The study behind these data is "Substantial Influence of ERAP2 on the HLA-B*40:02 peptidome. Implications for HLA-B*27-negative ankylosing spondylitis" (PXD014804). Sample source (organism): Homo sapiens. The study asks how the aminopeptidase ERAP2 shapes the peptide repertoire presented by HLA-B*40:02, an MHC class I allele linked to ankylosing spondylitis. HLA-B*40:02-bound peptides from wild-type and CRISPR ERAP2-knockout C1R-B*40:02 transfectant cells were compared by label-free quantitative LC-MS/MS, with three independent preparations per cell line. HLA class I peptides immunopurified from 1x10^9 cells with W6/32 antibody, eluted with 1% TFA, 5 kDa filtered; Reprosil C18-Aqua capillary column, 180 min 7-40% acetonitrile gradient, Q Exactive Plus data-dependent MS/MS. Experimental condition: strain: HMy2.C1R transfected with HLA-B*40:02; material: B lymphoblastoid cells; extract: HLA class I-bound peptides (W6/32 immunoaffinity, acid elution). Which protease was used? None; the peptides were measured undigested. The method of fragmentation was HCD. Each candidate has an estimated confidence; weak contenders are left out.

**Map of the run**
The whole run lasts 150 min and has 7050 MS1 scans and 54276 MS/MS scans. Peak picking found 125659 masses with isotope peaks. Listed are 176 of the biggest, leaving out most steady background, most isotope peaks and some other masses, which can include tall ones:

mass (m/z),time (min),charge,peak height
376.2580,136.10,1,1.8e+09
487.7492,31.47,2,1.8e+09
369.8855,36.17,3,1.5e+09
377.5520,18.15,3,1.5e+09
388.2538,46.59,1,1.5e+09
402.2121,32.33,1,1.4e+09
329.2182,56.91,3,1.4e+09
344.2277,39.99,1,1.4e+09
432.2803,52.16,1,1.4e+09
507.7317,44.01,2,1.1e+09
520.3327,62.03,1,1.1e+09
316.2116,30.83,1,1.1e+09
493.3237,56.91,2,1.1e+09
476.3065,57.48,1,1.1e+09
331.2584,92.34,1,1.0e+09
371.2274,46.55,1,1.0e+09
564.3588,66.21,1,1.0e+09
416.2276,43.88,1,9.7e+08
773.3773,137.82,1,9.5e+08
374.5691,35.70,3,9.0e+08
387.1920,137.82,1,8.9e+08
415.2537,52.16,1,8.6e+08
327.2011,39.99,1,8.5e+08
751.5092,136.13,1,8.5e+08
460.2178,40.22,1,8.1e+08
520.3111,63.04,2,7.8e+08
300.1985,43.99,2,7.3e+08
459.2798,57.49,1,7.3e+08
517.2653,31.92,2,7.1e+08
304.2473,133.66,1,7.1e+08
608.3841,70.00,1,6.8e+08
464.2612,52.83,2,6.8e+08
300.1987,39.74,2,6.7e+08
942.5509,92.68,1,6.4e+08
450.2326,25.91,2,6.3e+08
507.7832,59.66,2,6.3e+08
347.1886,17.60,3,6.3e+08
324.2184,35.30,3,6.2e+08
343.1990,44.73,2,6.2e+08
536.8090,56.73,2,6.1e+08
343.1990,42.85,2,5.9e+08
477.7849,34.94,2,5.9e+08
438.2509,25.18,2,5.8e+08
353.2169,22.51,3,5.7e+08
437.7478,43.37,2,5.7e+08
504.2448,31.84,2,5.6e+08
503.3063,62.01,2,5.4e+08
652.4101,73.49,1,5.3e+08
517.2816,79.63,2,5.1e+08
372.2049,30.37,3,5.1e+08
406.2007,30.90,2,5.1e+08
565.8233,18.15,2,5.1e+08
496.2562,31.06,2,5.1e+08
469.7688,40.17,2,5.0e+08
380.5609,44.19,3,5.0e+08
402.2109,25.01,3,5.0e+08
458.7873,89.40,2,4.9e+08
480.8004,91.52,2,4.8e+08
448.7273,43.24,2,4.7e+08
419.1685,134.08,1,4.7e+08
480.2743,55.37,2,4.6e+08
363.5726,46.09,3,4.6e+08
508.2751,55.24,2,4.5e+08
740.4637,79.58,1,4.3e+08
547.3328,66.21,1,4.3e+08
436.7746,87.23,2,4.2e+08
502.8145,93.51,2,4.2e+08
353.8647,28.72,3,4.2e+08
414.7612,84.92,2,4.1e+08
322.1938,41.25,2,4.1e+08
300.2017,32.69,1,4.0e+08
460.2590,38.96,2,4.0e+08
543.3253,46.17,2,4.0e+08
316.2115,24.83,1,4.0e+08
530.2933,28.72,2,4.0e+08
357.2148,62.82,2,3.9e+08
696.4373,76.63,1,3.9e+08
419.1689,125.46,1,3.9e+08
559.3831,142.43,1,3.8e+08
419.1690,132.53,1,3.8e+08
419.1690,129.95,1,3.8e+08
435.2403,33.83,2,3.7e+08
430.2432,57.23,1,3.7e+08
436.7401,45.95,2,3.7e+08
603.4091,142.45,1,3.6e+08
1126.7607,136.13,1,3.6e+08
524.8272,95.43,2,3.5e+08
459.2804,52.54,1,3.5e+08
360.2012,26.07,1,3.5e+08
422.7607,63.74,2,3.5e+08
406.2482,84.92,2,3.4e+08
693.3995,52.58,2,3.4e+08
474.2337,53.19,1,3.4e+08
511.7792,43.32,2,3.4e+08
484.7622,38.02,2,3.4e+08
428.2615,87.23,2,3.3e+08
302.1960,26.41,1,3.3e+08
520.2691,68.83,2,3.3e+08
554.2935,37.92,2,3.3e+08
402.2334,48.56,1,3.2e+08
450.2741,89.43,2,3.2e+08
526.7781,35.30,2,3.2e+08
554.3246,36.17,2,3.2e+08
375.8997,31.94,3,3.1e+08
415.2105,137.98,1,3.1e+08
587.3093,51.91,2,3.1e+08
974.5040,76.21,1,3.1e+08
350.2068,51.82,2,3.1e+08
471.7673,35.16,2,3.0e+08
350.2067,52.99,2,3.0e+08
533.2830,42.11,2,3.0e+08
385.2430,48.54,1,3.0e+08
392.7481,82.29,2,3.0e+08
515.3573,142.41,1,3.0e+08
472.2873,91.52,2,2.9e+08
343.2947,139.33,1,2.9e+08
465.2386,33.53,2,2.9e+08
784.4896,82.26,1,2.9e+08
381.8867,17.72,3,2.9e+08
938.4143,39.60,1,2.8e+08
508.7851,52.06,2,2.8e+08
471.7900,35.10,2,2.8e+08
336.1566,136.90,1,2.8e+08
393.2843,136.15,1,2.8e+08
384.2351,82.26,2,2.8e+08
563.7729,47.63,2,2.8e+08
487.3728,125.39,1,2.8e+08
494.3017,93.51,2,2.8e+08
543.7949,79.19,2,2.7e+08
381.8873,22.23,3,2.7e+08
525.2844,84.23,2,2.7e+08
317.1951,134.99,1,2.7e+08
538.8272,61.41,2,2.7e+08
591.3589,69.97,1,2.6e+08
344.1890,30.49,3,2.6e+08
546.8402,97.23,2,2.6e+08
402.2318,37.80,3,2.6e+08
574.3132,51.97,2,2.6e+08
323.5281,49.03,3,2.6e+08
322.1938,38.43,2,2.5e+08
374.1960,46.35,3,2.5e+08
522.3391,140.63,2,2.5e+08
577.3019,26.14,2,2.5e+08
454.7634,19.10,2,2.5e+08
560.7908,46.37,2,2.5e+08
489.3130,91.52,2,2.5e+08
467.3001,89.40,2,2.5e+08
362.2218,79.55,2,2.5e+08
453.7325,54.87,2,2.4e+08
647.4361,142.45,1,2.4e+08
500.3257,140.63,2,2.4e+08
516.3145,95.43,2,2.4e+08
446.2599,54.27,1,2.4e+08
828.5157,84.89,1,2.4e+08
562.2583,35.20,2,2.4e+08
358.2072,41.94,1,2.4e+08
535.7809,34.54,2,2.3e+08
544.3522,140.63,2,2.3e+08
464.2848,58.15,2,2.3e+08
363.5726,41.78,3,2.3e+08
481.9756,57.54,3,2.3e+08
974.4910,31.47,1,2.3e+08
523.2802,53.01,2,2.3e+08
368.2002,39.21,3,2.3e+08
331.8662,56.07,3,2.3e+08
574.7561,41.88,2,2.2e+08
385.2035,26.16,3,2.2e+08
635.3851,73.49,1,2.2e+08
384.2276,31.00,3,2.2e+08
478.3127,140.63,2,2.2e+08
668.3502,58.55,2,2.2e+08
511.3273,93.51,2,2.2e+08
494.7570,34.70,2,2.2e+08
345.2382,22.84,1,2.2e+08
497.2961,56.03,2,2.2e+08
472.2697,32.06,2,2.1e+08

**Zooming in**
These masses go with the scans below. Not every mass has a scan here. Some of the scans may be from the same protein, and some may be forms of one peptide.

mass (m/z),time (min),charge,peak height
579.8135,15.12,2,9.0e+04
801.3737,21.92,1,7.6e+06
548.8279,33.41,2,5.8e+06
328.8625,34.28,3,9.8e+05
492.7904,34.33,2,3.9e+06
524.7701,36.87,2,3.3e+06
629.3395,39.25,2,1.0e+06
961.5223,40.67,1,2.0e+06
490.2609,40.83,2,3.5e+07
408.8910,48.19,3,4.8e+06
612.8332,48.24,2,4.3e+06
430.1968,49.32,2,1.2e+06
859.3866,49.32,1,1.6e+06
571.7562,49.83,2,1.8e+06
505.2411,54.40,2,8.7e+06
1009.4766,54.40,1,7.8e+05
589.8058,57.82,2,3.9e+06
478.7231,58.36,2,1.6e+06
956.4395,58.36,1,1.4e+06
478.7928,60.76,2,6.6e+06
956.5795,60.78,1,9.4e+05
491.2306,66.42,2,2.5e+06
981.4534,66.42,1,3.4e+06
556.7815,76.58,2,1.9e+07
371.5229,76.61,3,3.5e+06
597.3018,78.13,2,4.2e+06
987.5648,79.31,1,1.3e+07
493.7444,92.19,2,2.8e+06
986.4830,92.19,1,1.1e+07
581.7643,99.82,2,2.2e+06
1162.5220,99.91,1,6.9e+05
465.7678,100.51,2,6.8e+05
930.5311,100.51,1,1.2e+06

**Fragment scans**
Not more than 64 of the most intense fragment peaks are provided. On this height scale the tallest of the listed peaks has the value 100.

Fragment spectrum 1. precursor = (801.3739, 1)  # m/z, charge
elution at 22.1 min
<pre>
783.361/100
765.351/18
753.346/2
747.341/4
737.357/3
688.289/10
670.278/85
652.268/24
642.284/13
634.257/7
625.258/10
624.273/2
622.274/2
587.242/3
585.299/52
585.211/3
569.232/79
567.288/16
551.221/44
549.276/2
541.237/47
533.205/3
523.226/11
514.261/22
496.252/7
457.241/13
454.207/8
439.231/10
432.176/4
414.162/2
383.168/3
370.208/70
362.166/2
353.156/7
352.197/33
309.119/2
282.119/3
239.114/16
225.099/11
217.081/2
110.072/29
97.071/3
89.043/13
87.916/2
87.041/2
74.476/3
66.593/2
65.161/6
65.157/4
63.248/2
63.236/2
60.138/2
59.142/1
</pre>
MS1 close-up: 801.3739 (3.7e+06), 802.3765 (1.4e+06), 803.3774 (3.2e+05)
Best hit: SEAGSHTL (fairly high); SEAGSHTI (very low)
Leucine and isoleucine cannot be told apart here.
Fragment matches (best match):
- 370.21: y3+
- 457.24: y4+
- 514.26: y5+
- 585.30: y6+
- 217.08: b2+
- 432.18: b5+
- 569.23: b6+
- 670.28: b7+
- 352.20: y3-H2O+
- 439.23: y4-H2O+
- 496.25: y5-H2O+
- 567.29: y6-H2O+
- 414.16: b5-H2O+
- 551.22: b6-H2O+
- 652.27: b7-H2O+
- 541.24: a6+
- 642.28: a7+
- 783.36: prec-H2O+
- 225.10: internal SH
- 239.11: internal HT
- 282.12: internal GSH
- 353.16: internal AGSH
- 383.17: internal GSHT
- 110.07: Imm-H

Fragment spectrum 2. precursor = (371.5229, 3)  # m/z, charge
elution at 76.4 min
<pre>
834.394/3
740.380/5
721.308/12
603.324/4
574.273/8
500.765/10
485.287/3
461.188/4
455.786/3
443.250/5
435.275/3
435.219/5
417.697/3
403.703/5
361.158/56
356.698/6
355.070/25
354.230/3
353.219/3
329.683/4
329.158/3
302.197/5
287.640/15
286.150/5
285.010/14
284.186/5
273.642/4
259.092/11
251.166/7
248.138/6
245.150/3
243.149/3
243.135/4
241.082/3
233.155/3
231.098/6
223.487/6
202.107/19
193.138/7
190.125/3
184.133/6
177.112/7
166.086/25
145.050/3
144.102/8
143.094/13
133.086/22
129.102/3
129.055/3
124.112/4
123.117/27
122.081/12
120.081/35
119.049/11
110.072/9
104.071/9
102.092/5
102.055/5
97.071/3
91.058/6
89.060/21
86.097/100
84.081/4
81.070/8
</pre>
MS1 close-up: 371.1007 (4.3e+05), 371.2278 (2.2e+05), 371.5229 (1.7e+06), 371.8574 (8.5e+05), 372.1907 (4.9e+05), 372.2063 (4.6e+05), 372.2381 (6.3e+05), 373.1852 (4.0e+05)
Best hit: HDHALM[+15.9949]IIF (high)
Fragment matches:
- 166.09: y1+
- 461.19: b4+
- 231.10: b4++
- 574.27: b5+
- 287.64: b5++
- 721.31: b6+
- 361.16: b6++
- 834.39: b7+
- 417.70: b7++
- 86.10: Imm-L/I
- 110.07: Imm-H
- 120.08: Imm-F

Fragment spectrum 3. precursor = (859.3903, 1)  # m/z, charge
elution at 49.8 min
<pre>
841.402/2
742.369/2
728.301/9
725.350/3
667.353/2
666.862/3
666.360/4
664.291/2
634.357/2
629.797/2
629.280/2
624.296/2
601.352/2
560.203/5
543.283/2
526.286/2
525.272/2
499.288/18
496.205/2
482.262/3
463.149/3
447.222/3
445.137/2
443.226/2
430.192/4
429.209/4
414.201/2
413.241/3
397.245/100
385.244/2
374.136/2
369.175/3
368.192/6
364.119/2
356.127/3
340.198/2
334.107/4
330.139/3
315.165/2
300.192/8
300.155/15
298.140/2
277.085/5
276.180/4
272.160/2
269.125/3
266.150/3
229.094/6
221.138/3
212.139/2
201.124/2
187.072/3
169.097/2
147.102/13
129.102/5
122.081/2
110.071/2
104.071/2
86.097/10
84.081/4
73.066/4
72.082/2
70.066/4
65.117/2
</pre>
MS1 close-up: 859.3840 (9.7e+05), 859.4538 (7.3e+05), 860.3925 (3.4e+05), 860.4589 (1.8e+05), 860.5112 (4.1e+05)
Best hit: GEM[+15.9949]EPPAL (high)
Fragment matches:
- 300.19: y3+
- 397.25: y4+
- 526.29: y5+
- 187.07: b2+
- 334.11: b3+
- 463.15: b4+
- 560.20: b5+
- 445.14: b4-H2O+
- 496.21: b5-CH4SO+
- 664.29: b7-CH4SO+
- 169.10: internal PA
- 266.15: internal PPA
- 277.09: internal EM[+15.9949]
- 356.13: internal M[+15.9949]EP-H2O
- 374.14: internal M[+15.9949]EP
- 70.07: Imm-P
- 86.10: Imm-L/I

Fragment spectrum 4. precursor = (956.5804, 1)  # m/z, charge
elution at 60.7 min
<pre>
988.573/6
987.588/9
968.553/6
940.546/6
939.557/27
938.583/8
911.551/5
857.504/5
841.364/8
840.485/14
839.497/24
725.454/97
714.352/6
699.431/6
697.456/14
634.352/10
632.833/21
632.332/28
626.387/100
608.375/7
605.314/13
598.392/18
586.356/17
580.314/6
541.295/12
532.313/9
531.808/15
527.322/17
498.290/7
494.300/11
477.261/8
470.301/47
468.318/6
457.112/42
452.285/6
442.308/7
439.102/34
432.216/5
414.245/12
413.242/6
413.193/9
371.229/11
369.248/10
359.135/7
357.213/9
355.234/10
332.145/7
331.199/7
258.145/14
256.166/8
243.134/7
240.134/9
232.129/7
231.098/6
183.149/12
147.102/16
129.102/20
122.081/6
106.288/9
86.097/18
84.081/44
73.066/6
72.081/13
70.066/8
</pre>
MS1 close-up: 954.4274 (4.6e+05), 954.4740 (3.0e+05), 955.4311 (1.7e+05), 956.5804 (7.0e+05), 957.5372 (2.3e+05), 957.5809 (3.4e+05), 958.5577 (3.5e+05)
Best hit: KEIVGVVNV (high)
Fragment matches:
- 232.13: y2+
- 331.20: y3+
- 586.36: y6+
- 699.43: y7+
- 258.15: b2+
- 371.23: b3+
- 470.30: b4+
- 527.32: b5+
- 626.39: b6+
- 725.45: b7+
- 839.50: b8+
- 413.24: y4-NH3+
- 452.29: b4-H2O+
- 608.38: b6-H2O+
- 598.39: a6+
- 697.46: a7+
- 939.56: prec-NH3+
- 243.13: internal EI
- 256.17: internal VGV
- 355.23: internal VGVV
- 369.25: internal IVGV
- 72.08: Imm-V
- 84.08: Imm-K-NH3
- 86.10: Imm-L/I

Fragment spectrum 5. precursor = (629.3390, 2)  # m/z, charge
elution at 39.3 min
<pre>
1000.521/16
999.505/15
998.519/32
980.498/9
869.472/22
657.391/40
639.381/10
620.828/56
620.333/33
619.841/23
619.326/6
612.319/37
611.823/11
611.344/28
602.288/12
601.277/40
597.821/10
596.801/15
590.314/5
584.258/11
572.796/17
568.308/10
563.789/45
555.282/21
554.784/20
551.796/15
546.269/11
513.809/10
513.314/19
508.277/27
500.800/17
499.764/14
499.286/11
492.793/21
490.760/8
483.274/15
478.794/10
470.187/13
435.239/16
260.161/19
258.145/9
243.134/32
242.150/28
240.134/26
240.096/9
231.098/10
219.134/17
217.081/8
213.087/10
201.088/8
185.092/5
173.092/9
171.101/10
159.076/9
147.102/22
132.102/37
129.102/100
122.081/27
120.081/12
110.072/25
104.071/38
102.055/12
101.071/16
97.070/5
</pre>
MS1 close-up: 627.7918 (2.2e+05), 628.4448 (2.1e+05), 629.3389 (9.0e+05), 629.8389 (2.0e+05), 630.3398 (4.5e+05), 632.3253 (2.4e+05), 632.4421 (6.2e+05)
Best hit: KEKLGTPDEQL (high)
Fragment matches:
- 132.10: y1+
- 260.16: y2+
- 601.28: y5+
- 1000.52: y9+
- 258.15: b2+
- 657.39: b6+
- 869.47: b8+
- 435.24: b8++
- 998.52: b9+
- 499.76: b9++
- 563.79: b10++
- 242.15: y2-H2O+
- 243.13: y2-NH3+
- 584.26: y5-NH3+
- 240.13: b2-H2O+
- 639.38: b6-H2O+
- 980.50: b9-H2O+
- 490.76: b9-H2O++
- 554.78: b10-H2O++
- 555.28: b10-NH3++
- 620.33: prec-H2O++
- 620.83: prec-NH3++
- 159.08: internal GT
- 185.09: internal PD-CO
- 213.09: internal PD
- 470.19: internal PDEQ
- 101.07: Imm-Q
- 102.06: Imm-E

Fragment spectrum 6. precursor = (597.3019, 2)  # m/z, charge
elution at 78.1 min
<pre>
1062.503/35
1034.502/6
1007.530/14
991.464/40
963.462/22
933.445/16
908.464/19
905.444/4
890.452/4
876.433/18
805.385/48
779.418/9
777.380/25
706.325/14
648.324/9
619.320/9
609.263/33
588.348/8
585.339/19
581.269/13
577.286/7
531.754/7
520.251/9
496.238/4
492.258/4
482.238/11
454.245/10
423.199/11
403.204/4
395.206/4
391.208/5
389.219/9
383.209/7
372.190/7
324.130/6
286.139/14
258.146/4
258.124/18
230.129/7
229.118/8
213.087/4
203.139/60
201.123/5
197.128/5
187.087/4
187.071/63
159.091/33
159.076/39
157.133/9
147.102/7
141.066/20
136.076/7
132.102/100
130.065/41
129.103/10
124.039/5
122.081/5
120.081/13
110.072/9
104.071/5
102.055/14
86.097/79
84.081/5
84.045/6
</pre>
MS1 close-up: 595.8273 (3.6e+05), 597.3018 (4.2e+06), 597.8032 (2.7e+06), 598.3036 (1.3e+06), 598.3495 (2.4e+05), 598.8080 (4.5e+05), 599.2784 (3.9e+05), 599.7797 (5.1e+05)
Best hit: GEVEGHPVWAL (high)
Fragment matches:
- 132.10: y1+
- 203.14: y2+
- 389.22: y3+
- 585.34: y5+
- 779.42: y7+
- 908.46: y8+
- 1007.53: y9+
- 187.07: b2+
- 286.14: b3+
- 609.26: b6+
- 805.39: b8+
- 991.46: b9+
- 496.24: b9++
- 1062.50: b10+
- 531.75: b10++
- 890.45: y8-H2O+
- 159.08: a2+
- 258.15: a3+
- 581.27: a6+
- 963.46: a9+
- 1034.50: a10+
- 197.13: internal PV
- 201.12: internal EV-CO
- 229.12: internal EV
- 230.13: internal WA-CO
- 258.12: internal WA
- 324.13: internal EGH
- 383.21: internal PVW
- 391.21: internal GHPV
- 423.20: internal VEGH
- 454.25: internal PVWA
- 84.05: Imm-E-H2O
- 86.10: Imm-L/I
- 102.06: Imm-E
- 110.07: Imm-H
- 159.09: Imm-W

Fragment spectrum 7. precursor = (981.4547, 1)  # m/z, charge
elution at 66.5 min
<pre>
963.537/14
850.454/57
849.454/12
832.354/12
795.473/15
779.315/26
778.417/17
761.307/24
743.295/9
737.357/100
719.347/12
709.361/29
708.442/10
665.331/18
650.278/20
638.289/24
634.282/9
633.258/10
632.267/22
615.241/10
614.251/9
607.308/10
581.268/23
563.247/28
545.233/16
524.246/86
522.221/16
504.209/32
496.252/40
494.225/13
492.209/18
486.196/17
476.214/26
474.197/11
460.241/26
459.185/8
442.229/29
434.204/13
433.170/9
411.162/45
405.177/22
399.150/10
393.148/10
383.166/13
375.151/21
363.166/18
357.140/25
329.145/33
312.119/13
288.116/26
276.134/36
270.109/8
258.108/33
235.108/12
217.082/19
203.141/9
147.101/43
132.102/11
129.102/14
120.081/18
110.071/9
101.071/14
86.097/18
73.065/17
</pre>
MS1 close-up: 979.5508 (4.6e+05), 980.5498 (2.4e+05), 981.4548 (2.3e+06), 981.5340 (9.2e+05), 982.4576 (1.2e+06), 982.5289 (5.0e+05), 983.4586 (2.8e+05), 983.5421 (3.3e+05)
Best hit: SEASFQEAL (high)
Fragment matches:
- 132.10: y1+
- 203.14: y2+
- 460.24: y4+
- 607.31: y5+
- 217.08: b2+
- 288.12: b3+
- 375.15: b4+
- 522.22: b5+
- 650.28: b6+
- 779.32: b7+
- 442.23: y4-H2O+
- 357.14: b4-H2O+
- 504.21: b5-H2O+
- 632.27: b6-H2O+
- 633.26: b6-NH3+
- 761.31: b7-H2O+
- 832.35: b8-H2O+
- 494.23: a5+
- 329.15: internal QEA
- 363.17: internal SFQ
- 405.18: internal FQE
- 434.20: internal ASFQ
- 476.21: internal FQEA
- 492.21: internal SFQE
- 86.10: Imm-L/I
- 101.07: Imm-Q
- 120.08: Imm-F
Probably co-isolated: GESHIGGVLL, charge 1, m/z 981.54; its peaks: b4+ 411.16, b5+ 524.25, b6+ 581.27, b7+ 638.29, y7+ 708.44, b8+ 737.36, y8+ 795.47

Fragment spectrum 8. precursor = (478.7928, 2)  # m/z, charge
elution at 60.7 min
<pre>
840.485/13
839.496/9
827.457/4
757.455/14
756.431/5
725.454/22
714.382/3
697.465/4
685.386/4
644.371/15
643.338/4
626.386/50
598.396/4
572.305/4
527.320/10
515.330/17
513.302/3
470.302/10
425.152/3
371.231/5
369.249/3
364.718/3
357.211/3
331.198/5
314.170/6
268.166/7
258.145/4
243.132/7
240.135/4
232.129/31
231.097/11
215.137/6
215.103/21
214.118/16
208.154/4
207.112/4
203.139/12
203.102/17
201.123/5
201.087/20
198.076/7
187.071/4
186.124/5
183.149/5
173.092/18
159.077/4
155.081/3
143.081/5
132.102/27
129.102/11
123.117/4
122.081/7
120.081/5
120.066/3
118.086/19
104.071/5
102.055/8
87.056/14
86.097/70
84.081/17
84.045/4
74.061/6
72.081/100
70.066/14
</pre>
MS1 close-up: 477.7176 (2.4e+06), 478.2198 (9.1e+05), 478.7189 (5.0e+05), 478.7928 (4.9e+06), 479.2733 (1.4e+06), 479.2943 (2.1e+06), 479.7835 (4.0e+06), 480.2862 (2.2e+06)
The same neutral mass as scan 4, at another charge and at about the same time. The peaks in common include that scan's b3+, b4+, b5+, b6+, b7+, b8+, y2+ and y3+.
Best hit: KEIVGVVNV (high)
Fragment matches:
- 118.09: y1+
- 232.13: y2+
- 331.20: y3+
- 258.15: b2+
- 371.23: b3+
- 470.30: b4+
- 527.32: b5+
- 626.39: b6+
- 725.45: b7+
- 839.50: b8+
- 214.12: y2-H2O+
- 215.10: y2-NH3+
- 314.17: y3-NH3+
- 240.14: b2-H2O+
- 598.40: a6+
- 697.47: a7+
- 215.14: internal EI-CO
- 243.13: internal EI
- 369.25: internal IVGV
- 72.08: Imm-V
- 84.05: Imm-E-H2O
- 84.08: Imm-K-NH3
- 86.10: Imm-L/I
- 87.06: Imm-N
- 102.06: Imm-E

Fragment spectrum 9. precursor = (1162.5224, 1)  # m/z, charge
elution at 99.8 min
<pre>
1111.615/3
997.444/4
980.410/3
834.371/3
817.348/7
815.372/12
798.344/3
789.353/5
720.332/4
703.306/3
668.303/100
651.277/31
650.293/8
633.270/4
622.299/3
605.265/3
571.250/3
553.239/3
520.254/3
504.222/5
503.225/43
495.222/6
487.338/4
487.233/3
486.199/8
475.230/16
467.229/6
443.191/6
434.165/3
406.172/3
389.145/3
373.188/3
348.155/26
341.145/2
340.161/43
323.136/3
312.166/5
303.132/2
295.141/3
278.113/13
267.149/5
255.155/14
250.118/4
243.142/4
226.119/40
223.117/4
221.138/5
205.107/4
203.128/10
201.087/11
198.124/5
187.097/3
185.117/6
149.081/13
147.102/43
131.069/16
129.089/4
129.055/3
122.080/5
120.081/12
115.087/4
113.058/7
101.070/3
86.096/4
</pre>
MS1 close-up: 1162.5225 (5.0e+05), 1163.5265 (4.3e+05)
Best hit: AEFFPQNYF (high)
Fragment matches:
- 443.19: y3+
- 571.25: y4+
- 668.30: y5+
- 815.37: y6+
- 201.09: b2+
- 348.16: b3+
- 495.22: b4+
- 720.33: b6+
- 834.37: b7+
- 997.44: b8+
- 553.24: y4-H2O+
- 651.28: y5-NH3+
- 798.34: y6-NH3+
- 703.31: b6-NH3+
- 817.35: b7-NH3+
- 980.41: b8-NH3+
- 467.23: a4+
- 340.16: internal PQN
- 373.19: internal FPQ
- 406.17: internal QNY
- 487.23: internal FPQN
- 503.23: internal PQNY
- 520.25: internal FFPQ
- 101.07: Imm-Q
- 120.08: Imm-F

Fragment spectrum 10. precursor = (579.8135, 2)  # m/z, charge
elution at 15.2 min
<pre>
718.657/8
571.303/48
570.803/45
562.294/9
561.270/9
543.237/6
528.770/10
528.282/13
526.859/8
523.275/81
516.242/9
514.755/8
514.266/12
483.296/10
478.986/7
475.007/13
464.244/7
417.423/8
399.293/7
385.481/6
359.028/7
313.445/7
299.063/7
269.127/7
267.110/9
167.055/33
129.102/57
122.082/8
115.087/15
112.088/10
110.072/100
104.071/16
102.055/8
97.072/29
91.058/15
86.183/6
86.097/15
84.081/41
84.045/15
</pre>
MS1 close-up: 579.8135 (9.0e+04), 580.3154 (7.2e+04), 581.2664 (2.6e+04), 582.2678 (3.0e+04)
Best hit: not identified

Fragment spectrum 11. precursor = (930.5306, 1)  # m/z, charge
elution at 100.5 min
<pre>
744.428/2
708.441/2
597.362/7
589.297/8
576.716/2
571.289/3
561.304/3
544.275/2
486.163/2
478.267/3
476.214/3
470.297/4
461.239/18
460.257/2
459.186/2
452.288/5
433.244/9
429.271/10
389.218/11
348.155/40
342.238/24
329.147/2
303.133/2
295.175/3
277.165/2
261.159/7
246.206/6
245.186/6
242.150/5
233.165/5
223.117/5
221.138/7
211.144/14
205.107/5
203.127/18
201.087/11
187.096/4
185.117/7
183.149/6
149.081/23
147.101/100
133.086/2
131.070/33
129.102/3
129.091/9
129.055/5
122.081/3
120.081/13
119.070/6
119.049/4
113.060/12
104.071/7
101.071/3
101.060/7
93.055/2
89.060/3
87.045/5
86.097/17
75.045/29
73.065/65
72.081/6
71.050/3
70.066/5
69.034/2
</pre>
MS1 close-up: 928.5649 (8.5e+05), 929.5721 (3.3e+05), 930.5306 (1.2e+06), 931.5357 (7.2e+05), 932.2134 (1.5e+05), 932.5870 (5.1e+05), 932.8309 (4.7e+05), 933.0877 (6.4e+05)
Best hit: AEFLQPLL (high)
Fragment matches:
- 245.19: y2+
- 342.24: y3+
- 470.30: y4+
- 201.09: b2+
- 348.16: b3+
- 461.24: b4+
- 589.30: b5+
- 452.29: y4-H2O+
- 571.29: b5-H2O+
- 433.24: a4+
- 561.30: a5+
- 389.22: internal FLQ
- 70.07: Imm-P
- 86.10: Imm-L/I
- 101.07: Imm-Q
- 120.08: Imm-F

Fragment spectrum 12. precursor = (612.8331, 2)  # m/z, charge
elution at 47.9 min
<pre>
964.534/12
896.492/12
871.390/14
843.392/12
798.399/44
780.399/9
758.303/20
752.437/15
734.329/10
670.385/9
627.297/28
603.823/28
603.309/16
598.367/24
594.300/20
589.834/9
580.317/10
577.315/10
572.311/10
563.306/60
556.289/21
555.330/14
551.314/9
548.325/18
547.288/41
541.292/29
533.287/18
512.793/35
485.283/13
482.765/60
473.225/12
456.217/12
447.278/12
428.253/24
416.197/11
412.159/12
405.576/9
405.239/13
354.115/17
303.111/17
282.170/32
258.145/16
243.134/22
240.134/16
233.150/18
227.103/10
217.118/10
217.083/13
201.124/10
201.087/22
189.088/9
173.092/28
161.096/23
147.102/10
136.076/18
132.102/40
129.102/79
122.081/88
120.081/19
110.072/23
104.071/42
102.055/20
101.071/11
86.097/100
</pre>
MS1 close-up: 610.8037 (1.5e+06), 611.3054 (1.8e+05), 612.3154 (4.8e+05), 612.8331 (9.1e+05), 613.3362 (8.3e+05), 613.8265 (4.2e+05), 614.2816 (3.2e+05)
Best hit: AEKRLPGPDEL (high)
Fragment matches:
- 132.10: y1+
- 473.23: y4+
- 627.30: y6+
- 896.49: y8+
- 512.79: y9++
- 577.32: y10++
- 201.09: b2+
- 485.28: b4+
- 598.37: b5+
- 752.44: b7+
- 482.77: b9++
- 547.29: b10++
- 243.13: y2-H2O+
- 173.09: a2+
- 603.82: prec-H2O++
- 86.10: Imm-L/I
- 102.06: Imm-E

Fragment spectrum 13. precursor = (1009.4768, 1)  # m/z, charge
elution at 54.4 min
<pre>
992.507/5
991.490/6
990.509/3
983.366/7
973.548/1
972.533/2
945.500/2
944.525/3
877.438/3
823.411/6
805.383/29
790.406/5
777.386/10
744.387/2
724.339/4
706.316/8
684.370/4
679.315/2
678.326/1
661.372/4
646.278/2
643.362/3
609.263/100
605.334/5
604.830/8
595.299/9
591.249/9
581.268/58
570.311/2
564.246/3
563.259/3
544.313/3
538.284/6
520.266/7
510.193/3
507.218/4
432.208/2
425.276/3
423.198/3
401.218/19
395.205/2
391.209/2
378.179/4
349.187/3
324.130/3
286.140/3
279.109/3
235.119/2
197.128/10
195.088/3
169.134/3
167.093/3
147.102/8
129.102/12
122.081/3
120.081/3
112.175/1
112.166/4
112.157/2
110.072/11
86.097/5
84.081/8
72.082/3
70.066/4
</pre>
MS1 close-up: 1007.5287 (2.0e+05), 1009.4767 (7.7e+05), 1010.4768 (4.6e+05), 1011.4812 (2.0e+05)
Relative to scan 6, the neutral mass is about 184.12 Da lighter. Shared peaks include that scan's b3+, b6+ and b8+. Moved by the same mass: scan 6's y5+ to 401.22 (y3+ here), y7+ to 595.30 (y5+ here), y8+ to 724.34 (y6+ here), y9+ to 823.41 (y7+ here).
Best hit: GEVEGHPVW (high)
Fragment matches:
- 401.22: y3+
- 595.30: y5+
- 724.34: y6+
- 823.41: y7+
- 286.14: b3+
- 609.26: b6+
- 706.32: b7+
- 805.38: b8+
- 520.27: y4-H2O+
- 591.25: b6-H2O+
- 581.27: a6+
- 777.39: a8+
- 167.09: internal GH-CO
- 169.13: internal PV-CO
- 195.09: internal GH
- 197.13: internal PV
- 235.12: internal HP
- 324.13: internal EGH
- 391.21: internal GHPV
- 423.20: internal VEGH
- 70.07: Imm-P
- 72.08: Imm-V
- 110.07: Imm-H

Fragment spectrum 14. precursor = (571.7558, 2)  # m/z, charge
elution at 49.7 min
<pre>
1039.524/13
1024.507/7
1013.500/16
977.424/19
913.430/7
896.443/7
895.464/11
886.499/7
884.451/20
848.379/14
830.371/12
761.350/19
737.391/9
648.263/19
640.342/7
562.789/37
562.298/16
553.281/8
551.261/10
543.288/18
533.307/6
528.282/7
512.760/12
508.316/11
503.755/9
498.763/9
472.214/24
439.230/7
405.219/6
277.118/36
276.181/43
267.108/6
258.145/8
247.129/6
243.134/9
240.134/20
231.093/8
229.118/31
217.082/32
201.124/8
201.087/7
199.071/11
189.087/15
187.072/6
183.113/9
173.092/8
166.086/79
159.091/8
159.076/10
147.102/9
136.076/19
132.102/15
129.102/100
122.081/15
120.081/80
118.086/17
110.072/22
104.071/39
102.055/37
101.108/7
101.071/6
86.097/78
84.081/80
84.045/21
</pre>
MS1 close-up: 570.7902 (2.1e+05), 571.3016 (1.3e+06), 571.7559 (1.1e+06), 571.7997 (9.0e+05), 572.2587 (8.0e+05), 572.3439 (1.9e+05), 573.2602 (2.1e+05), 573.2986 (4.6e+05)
Best hit: KEM[+15.9949]QDLSEF (high)
Fragment matches:
- 166.09: y1+
- 258.15: b2+
- 648.26: b5+
- 761.35: b6+
- 848.38: b7+
- 977.42: b8+
- 277.12: y2-H2O+
- 240.13: b2-H2O+
- 830.37: b7-H2O+
- 913.43: b8-CH4SO+
- 101.11: a1+
- 84.05: Imm-E-H2O
- 84.08: Imm-K-NH3
- 86.10: Imm-L/I
- 101.07: Imm-Q
- 102.06: Imm-E
- 120.08: Imm-F
Probably co-isolated: KEFKGFGTEV, charge 2, m/z 571.30; its peaks: y1+ 118.09, y2+ 247.13, b4+ 533.31, y8+ 884.45, b8+ 895.46, y9+ 1013.50, b9+ 1024.51

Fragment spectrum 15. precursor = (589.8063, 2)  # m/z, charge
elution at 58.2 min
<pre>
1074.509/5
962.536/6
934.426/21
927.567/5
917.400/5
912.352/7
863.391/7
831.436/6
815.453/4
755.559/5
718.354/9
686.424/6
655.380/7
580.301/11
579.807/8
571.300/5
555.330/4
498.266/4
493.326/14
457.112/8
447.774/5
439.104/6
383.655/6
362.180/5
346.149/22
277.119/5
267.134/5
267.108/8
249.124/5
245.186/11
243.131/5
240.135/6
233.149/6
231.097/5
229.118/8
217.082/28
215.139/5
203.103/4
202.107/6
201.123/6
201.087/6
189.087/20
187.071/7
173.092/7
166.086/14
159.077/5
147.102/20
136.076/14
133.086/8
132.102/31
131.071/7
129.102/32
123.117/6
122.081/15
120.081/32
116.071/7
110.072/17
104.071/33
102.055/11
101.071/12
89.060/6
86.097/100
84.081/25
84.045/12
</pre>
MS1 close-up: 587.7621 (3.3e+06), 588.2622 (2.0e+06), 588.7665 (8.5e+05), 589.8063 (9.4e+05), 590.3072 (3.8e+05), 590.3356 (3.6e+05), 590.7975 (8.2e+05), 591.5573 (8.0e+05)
Best hit: SEFENKQALL (high)
Fragment matches:
- 132.10: y1+
- 245.19: y2+
- 686.42: y6+
- 962.54: y8+
- 217.08: b2+
- 863.39: b7+
- 934.43: b8+
- 917.40: b8-NH3+
- 189.09: a2+
- 84.05: Imm-E-H2O
- 84.08: Imm-K-NH3
- 86.10: Imm-L/I
- 101.07: Imm-Q
- 102.06: Imm-E
- 120.08: Imm-F

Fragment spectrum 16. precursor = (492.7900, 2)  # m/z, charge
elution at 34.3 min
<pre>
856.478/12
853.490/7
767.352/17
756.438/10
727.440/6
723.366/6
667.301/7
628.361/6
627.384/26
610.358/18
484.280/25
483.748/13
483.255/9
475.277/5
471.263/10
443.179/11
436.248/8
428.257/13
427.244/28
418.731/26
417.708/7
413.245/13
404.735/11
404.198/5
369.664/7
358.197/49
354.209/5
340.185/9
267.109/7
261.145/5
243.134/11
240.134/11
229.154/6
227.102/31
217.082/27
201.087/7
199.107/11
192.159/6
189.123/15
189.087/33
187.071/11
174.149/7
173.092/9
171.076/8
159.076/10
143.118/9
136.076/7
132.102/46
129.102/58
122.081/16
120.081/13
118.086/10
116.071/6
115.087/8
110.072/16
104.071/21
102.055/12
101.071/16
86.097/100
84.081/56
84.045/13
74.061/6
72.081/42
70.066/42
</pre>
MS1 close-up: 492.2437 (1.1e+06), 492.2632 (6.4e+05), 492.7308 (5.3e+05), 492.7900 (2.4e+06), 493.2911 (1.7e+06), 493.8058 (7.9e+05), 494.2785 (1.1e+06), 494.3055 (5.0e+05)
Best hit: KEKIQPEI (high)
Fragment matches:
- 132.10: y1+
- 261.15: y2+
- 358.20: y3+
- 727.44: y6+
- 856.48: y7+
- 627.38: b5+
- 853.49: b7+
- 427.24: b7++
- 243.13: y2-H2O+
- 340.19: y3-H2O+
- 240.13: b2-H2O+
- 610.36: b5-NH3+
- 354.21: b6-NH3++
- 418.73: b7-NH3++
- 484.28: prec-NH3++
- 70.07: Imm-P
- 84.05: Imm-E-H2O
- 84.08: Imm-K-NH3
- 86.10: Imm-L/I
- 101.07: Imm-Q
- 102.06: Imm-E

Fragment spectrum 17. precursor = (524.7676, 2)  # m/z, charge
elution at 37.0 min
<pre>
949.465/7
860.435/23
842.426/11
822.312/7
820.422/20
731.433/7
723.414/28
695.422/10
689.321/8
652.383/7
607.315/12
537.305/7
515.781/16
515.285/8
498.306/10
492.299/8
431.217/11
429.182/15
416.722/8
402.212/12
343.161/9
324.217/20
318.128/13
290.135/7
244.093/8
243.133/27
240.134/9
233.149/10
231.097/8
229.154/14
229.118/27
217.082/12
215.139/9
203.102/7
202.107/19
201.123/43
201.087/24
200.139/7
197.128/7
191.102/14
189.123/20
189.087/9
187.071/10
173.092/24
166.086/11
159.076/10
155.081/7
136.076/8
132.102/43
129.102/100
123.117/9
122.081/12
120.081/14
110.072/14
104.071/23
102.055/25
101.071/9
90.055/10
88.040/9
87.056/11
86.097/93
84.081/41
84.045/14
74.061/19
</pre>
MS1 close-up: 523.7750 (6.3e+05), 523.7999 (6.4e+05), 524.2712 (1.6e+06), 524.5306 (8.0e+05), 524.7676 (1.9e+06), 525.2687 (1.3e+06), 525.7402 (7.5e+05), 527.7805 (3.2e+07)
Best hit: VENVM[+15.9949]AKEI (fairly high)
Fragment matches:
- 132.10: y1+
- 607.32: y5+
- 820.42: y7+
- 949.47: y8+
- 229.12: b2+
- 343.16: b3+
- 243.13: y2-H2O+
- 201.12: a2+
- 84.05: Imm-E-H2O
- 84.08: Imm-K-NH3
- 86.10: Imm-L/I
- 87.06: Imm-N
- 102.06: Imm-E

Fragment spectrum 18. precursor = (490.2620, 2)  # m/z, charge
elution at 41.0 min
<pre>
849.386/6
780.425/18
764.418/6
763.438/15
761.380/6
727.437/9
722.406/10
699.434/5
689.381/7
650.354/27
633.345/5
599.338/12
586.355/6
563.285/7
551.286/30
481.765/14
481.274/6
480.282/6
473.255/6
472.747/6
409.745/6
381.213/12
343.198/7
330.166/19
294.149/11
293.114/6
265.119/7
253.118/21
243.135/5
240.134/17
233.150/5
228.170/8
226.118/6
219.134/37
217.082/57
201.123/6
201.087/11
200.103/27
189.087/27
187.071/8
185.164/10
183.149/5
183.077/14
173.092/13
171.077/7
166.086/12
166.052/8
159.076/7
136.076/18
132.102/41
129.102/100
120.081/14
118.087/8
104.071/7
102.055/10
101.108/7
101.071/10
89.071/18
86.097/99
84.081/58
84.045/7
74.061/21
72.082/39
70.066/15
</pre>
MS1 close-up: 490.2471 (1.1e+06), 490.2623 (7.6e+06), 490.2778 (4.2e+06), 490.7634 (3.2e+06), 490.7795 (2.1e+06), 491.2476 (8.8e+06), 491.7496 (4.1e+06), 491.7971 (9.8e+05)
Best hit: AQFKGTQSL (medium)
Fragment matches:
- 132.10: y1+
- 219.13: y2+
- 780.43: y7+
- 200.10: b2+
- 201.12: y2-H2O+
- 330.17: y3-NH3+
- 183.08: b2-NH3+
- 74.06: Imm-T
- 84.05: Imm-Q-NH3
- 84.08: Imm-K-NH3
- 86.10: Imm-L/I
- 101.07: Imm-Q
- 101.11: Imm-K
- 120.08: Imm-F

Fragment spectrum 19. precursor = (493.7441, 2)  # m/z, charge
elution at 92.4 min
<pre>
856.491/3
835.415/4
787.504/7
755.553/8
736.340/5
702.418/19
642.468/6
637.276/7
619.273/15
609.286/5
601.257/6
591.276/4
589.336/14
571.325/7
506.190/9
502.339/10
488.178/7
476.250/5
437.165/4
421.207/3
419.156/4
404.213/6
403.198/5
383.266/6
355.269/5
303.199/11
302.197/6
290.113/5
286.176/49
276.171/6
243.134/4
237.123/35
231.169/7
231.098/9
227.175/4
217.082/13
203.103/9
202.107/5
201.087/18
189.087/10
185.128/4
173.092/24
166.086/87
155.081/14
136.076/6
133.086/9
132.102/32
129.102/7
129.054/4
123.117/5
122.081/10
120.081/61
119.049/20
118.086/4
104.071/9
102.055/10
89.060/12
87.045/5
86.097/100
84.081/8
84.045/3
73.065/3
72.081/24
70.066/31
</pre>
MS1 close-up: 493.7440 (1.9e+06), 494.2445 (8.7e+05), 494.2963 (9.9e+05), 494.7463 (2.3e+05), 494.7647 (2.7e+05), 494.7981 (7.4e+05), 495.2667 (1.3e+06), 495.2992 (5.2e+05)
Best hit: SEYGSIIAF (high)
Fragment matches:
- 166.09: y1+
- 237.12: y2+
- 217.08: b2+
- 437.17: b4+
- 637.28: b6+
- 589.34: y6-H2O+
- 419.16: b4-H2O+
- 506.19: b5-H2O+
- 619.27: b6-H2O+
- 189.09: a2+
- 609.29: a6+
- 185.13: internal IA
- 227.18: internal II
- 421.21: internal YGSI
- 84.05: Imm-E-H2O
- 86.10: Imm-L/I
- 102.06: Imm-E
- 120.08: Imm-F
- 136.08: Imm-Y
Probably co-isolated: AEFKLIPGL, charge 2, m/z 494.30; its peaks: y1+ 132.10, b2+ 201.09, y3+ 286.18, b4+ 476.25, b6+ 702.42, y7+ 787.50, b8+ 856.49

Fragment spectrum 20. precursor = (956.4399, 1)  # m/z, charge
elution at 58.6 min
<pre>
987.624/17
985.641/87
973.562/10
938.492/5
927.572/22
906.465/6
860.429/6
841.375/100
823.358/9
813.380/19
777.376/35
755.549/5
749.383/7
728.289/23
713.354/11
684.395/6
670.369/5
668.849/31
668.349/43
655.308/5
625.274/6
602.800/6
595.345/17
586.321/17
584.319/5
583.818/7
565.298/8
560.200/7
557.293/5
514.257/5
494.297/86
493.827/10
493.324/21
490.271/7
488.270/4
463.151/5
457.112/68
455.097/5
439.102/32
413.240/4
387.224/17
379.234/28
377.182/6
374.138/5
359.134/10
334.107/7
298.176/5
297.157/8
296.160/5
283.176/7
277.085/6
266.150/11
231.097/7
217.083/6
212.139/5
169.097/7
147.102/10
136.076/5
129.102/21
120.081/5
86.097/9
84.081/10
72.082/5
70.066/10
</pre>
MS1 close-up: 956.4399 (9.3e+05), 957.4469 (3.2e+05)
Compared with scan 3, this peptide measures about 97.05 Da heavier. Recurring here: scan 3's b3+, b4+ and b5+. Shifted by that mass: that scan's y4+ to 494.30 (y5+ here).
Best hit: GEM[+15.9949]EPPALP (high)
Fragment matches:
- 494.30: y5+
- 334.11: b3+
- 463.15: b4+
- 560.20: b5+
- 728.29: b7+
- 841.38: b8+
- 379.23: y4-H2O+
- 777.38: b8-CH4SO+
- 823.36: b8-H2O+
- 813.38: a8+
- 266.15: internal PPA
- 374.14: internal M[+15.9949]EP
- 70.07: Imm-P
- 86.10: Imm-L/I

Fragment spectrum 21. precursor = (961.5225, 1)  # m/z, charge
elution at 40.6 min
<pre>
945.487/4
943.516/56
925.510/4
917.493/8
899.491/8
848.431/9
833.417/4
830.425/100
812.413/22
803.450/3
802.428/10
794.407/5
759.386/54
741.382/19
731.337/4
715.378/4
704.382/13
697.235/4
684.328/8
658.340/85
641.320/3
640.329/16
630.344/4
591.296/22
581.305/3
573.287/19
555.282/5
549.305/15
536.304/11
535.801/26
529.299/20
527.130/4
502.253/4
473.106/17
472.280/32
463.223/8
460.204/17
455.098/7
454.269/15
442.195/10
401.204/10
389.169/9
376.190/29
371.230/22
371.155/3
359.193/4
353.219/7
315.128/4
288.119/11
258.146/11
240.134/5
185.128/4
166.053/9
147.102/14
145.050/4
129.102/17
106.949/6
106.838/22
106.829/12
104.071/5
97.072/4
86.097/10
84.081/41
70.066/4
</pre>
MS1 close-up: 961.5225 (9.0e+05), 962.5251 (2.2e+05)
Best hit: KEITGETAL (high)
Fragment matches:
- 591.30: y6+
- 704.38: y7+
- 833.42: y8+
- 258.15: b2+
- 371.23: b3+
- 472.28: b4+
- 529.30: b5+
- 658.34: b6+
- 759.39: b7+
- 830.43: b8+
- 185.13: y2-H2O+
- 573.29: y6-H2O+
- 454.27: b4-H2O+
- 640.33: b6-H2O+
- 641.32: b6-NH3+
- 741.38: b7-H2O+
- 812.41: b8-H2O+
- 630.34: a6+
- 802.43: a8+
- 943.52: prec-H2O+
- 288.12: internal TGE
- 389.17: internal TGET
- 401.20: internal EITG
- 84.08: Imm-K-NH3
- 86.10: Imm-L/I

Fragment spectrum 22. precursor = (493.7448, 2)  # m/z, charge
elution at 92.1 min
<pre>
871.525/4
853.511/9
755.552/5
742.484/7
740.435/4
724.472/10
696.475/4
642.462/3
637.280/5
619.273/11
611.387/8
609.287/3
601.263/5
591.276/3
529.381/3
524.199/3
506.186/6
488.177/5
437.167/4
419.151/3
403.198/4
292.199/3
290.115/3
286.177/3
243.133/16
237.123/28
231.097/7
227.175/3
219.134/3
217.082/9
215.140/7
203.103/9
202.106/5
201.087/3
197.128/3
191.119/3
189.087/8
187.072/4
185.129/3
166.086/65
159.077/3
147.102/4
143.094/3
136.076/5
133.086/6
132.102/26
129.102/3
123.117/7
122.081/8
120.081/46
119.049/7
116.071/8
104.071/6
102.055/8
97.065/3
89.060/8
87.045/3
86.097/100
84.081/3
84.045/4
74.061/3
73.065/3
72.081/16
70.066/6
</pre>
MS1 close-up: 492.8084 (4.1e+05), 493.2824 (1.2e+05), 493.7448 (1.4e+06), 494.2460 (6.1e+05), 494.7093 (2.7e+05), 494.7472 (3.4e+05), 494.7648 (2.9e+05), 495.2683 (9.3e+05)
Same precursor as scan 19 and at about the same time. The peaks in common include that scan's b2+, b4+, b6+, y1+ and y2+.
Best hit: SEYGSIIAF (high)
Fragment matches:
- 166.09: y1+
- 237.12: y2+
- 217.08: b2+
- 437.17: b4+
- 524.20: b5+
- 637.28: b6+
- 506.19: b5-H2O+
- 619.27: b6-H2O+
- 189.09: a2+
- 609.29: a6+
- 185.13: internal IA
- 227.18: internal II
- 84.05: Imm-E-H2O
- 86.10: Imm-L/I
- 102.06: Imm-E
- 120.08: Imm-F
- 136.08: Imm-Y

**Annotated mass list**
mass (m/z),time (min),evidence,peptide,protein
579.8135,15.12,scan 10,unlabelled,-
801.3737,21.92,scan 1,SEAGSHTL,HLA-B (or a close relative)
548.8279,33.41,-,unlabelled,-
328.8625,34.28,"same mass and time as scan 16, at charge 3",KEKIQPEI,ELMO1
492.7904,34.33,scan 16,KEKIQPEI,ELMO1
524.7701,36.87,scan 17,VENVM[+15.9949]AKEI,IRAK2
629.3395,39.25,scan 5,KEKLGTPDEQL,GCN1
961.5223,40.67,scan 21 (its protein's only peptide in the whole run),KEITGETAL,INTS6L (rests on one peptide)
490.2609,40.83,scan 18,AQFKGTQSL (uncertain),-
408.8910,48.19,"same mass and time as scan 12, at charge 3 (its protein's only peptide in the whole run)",AEKRLPGPDEL,C1orf52 (rests on one peptide)
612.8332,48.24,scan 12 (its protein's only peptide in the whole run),AEKRLPGPDEL,C1orf52 (rests on one peptide)
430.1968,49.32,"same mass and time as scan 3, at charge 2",GEM[+15.9949]EPPAL,TELO2
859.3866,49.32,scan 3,GEM[+15.9949]EPPAL,TELO2
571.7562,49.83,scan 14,KEM[+15.9949]QDLSEF,CCDC47
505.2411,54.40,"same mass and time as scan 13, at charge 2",GEVEGHPVW,NUP93
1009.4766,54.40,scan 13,GEVEGHPVW,NUP93
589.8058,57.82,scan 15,SEFENKQALL,ATM
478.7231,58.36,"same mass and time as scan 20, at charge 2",GEM[+15.9949]EPPALP,TELO2
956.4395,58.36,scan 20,GEM[+15.9949]EPPALP,TELO2
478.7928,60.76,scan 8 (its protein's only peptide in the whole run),KEIVGVVNV,RFT1 (rests on one peptide)
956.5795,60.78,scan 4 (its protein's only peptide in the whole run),KEIVGVVNV,RFT1 (rests on one peptide)
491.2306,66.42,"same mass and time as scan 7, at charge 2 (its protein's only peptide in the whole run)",SEASFQEAL,GCLM (rests on one peptide)
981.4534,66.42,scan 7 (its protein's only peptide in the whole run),SEASFQEAL,GCLM (rests on one peptide)
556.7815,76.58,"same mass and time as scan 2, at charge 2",HDHALM[+15.9949]IIF,MT-CO2
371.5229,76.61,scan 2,HDHALM[+15.9949]IIF,MT-CO2
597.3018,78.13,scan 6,GEVEGHPVWAL,NUP93
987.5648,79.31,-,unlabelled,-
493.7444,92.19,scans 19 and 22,SEYGSIIAF,NUP214
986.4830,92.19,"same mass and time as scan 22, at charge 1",SEYGSIIAF,NUP214
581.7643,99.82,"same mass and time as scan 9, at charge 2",AEFFPQNYF,TELO2
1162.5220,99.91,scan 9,AEFFPQNYF,TELO2
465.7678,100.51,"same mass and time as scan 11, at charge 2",AEFLQPLL,SYMPK
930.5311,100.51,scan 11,AEFLQPLL,SYMPK

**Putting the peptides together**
- Scans 3, 9 and 20: 3 peptides of Telomere length regulation protein TEL2 homolog (TELO2, Q9Y4R8). These scans cover residues 40-48 and 177-185 of its 837 residues.
- Scans 6 and 13: 2 peptides of Nuclear pore complex protein Nup93 (NUP93, Q8N1F7). These scans cover residues 311-321 of its 819 residues.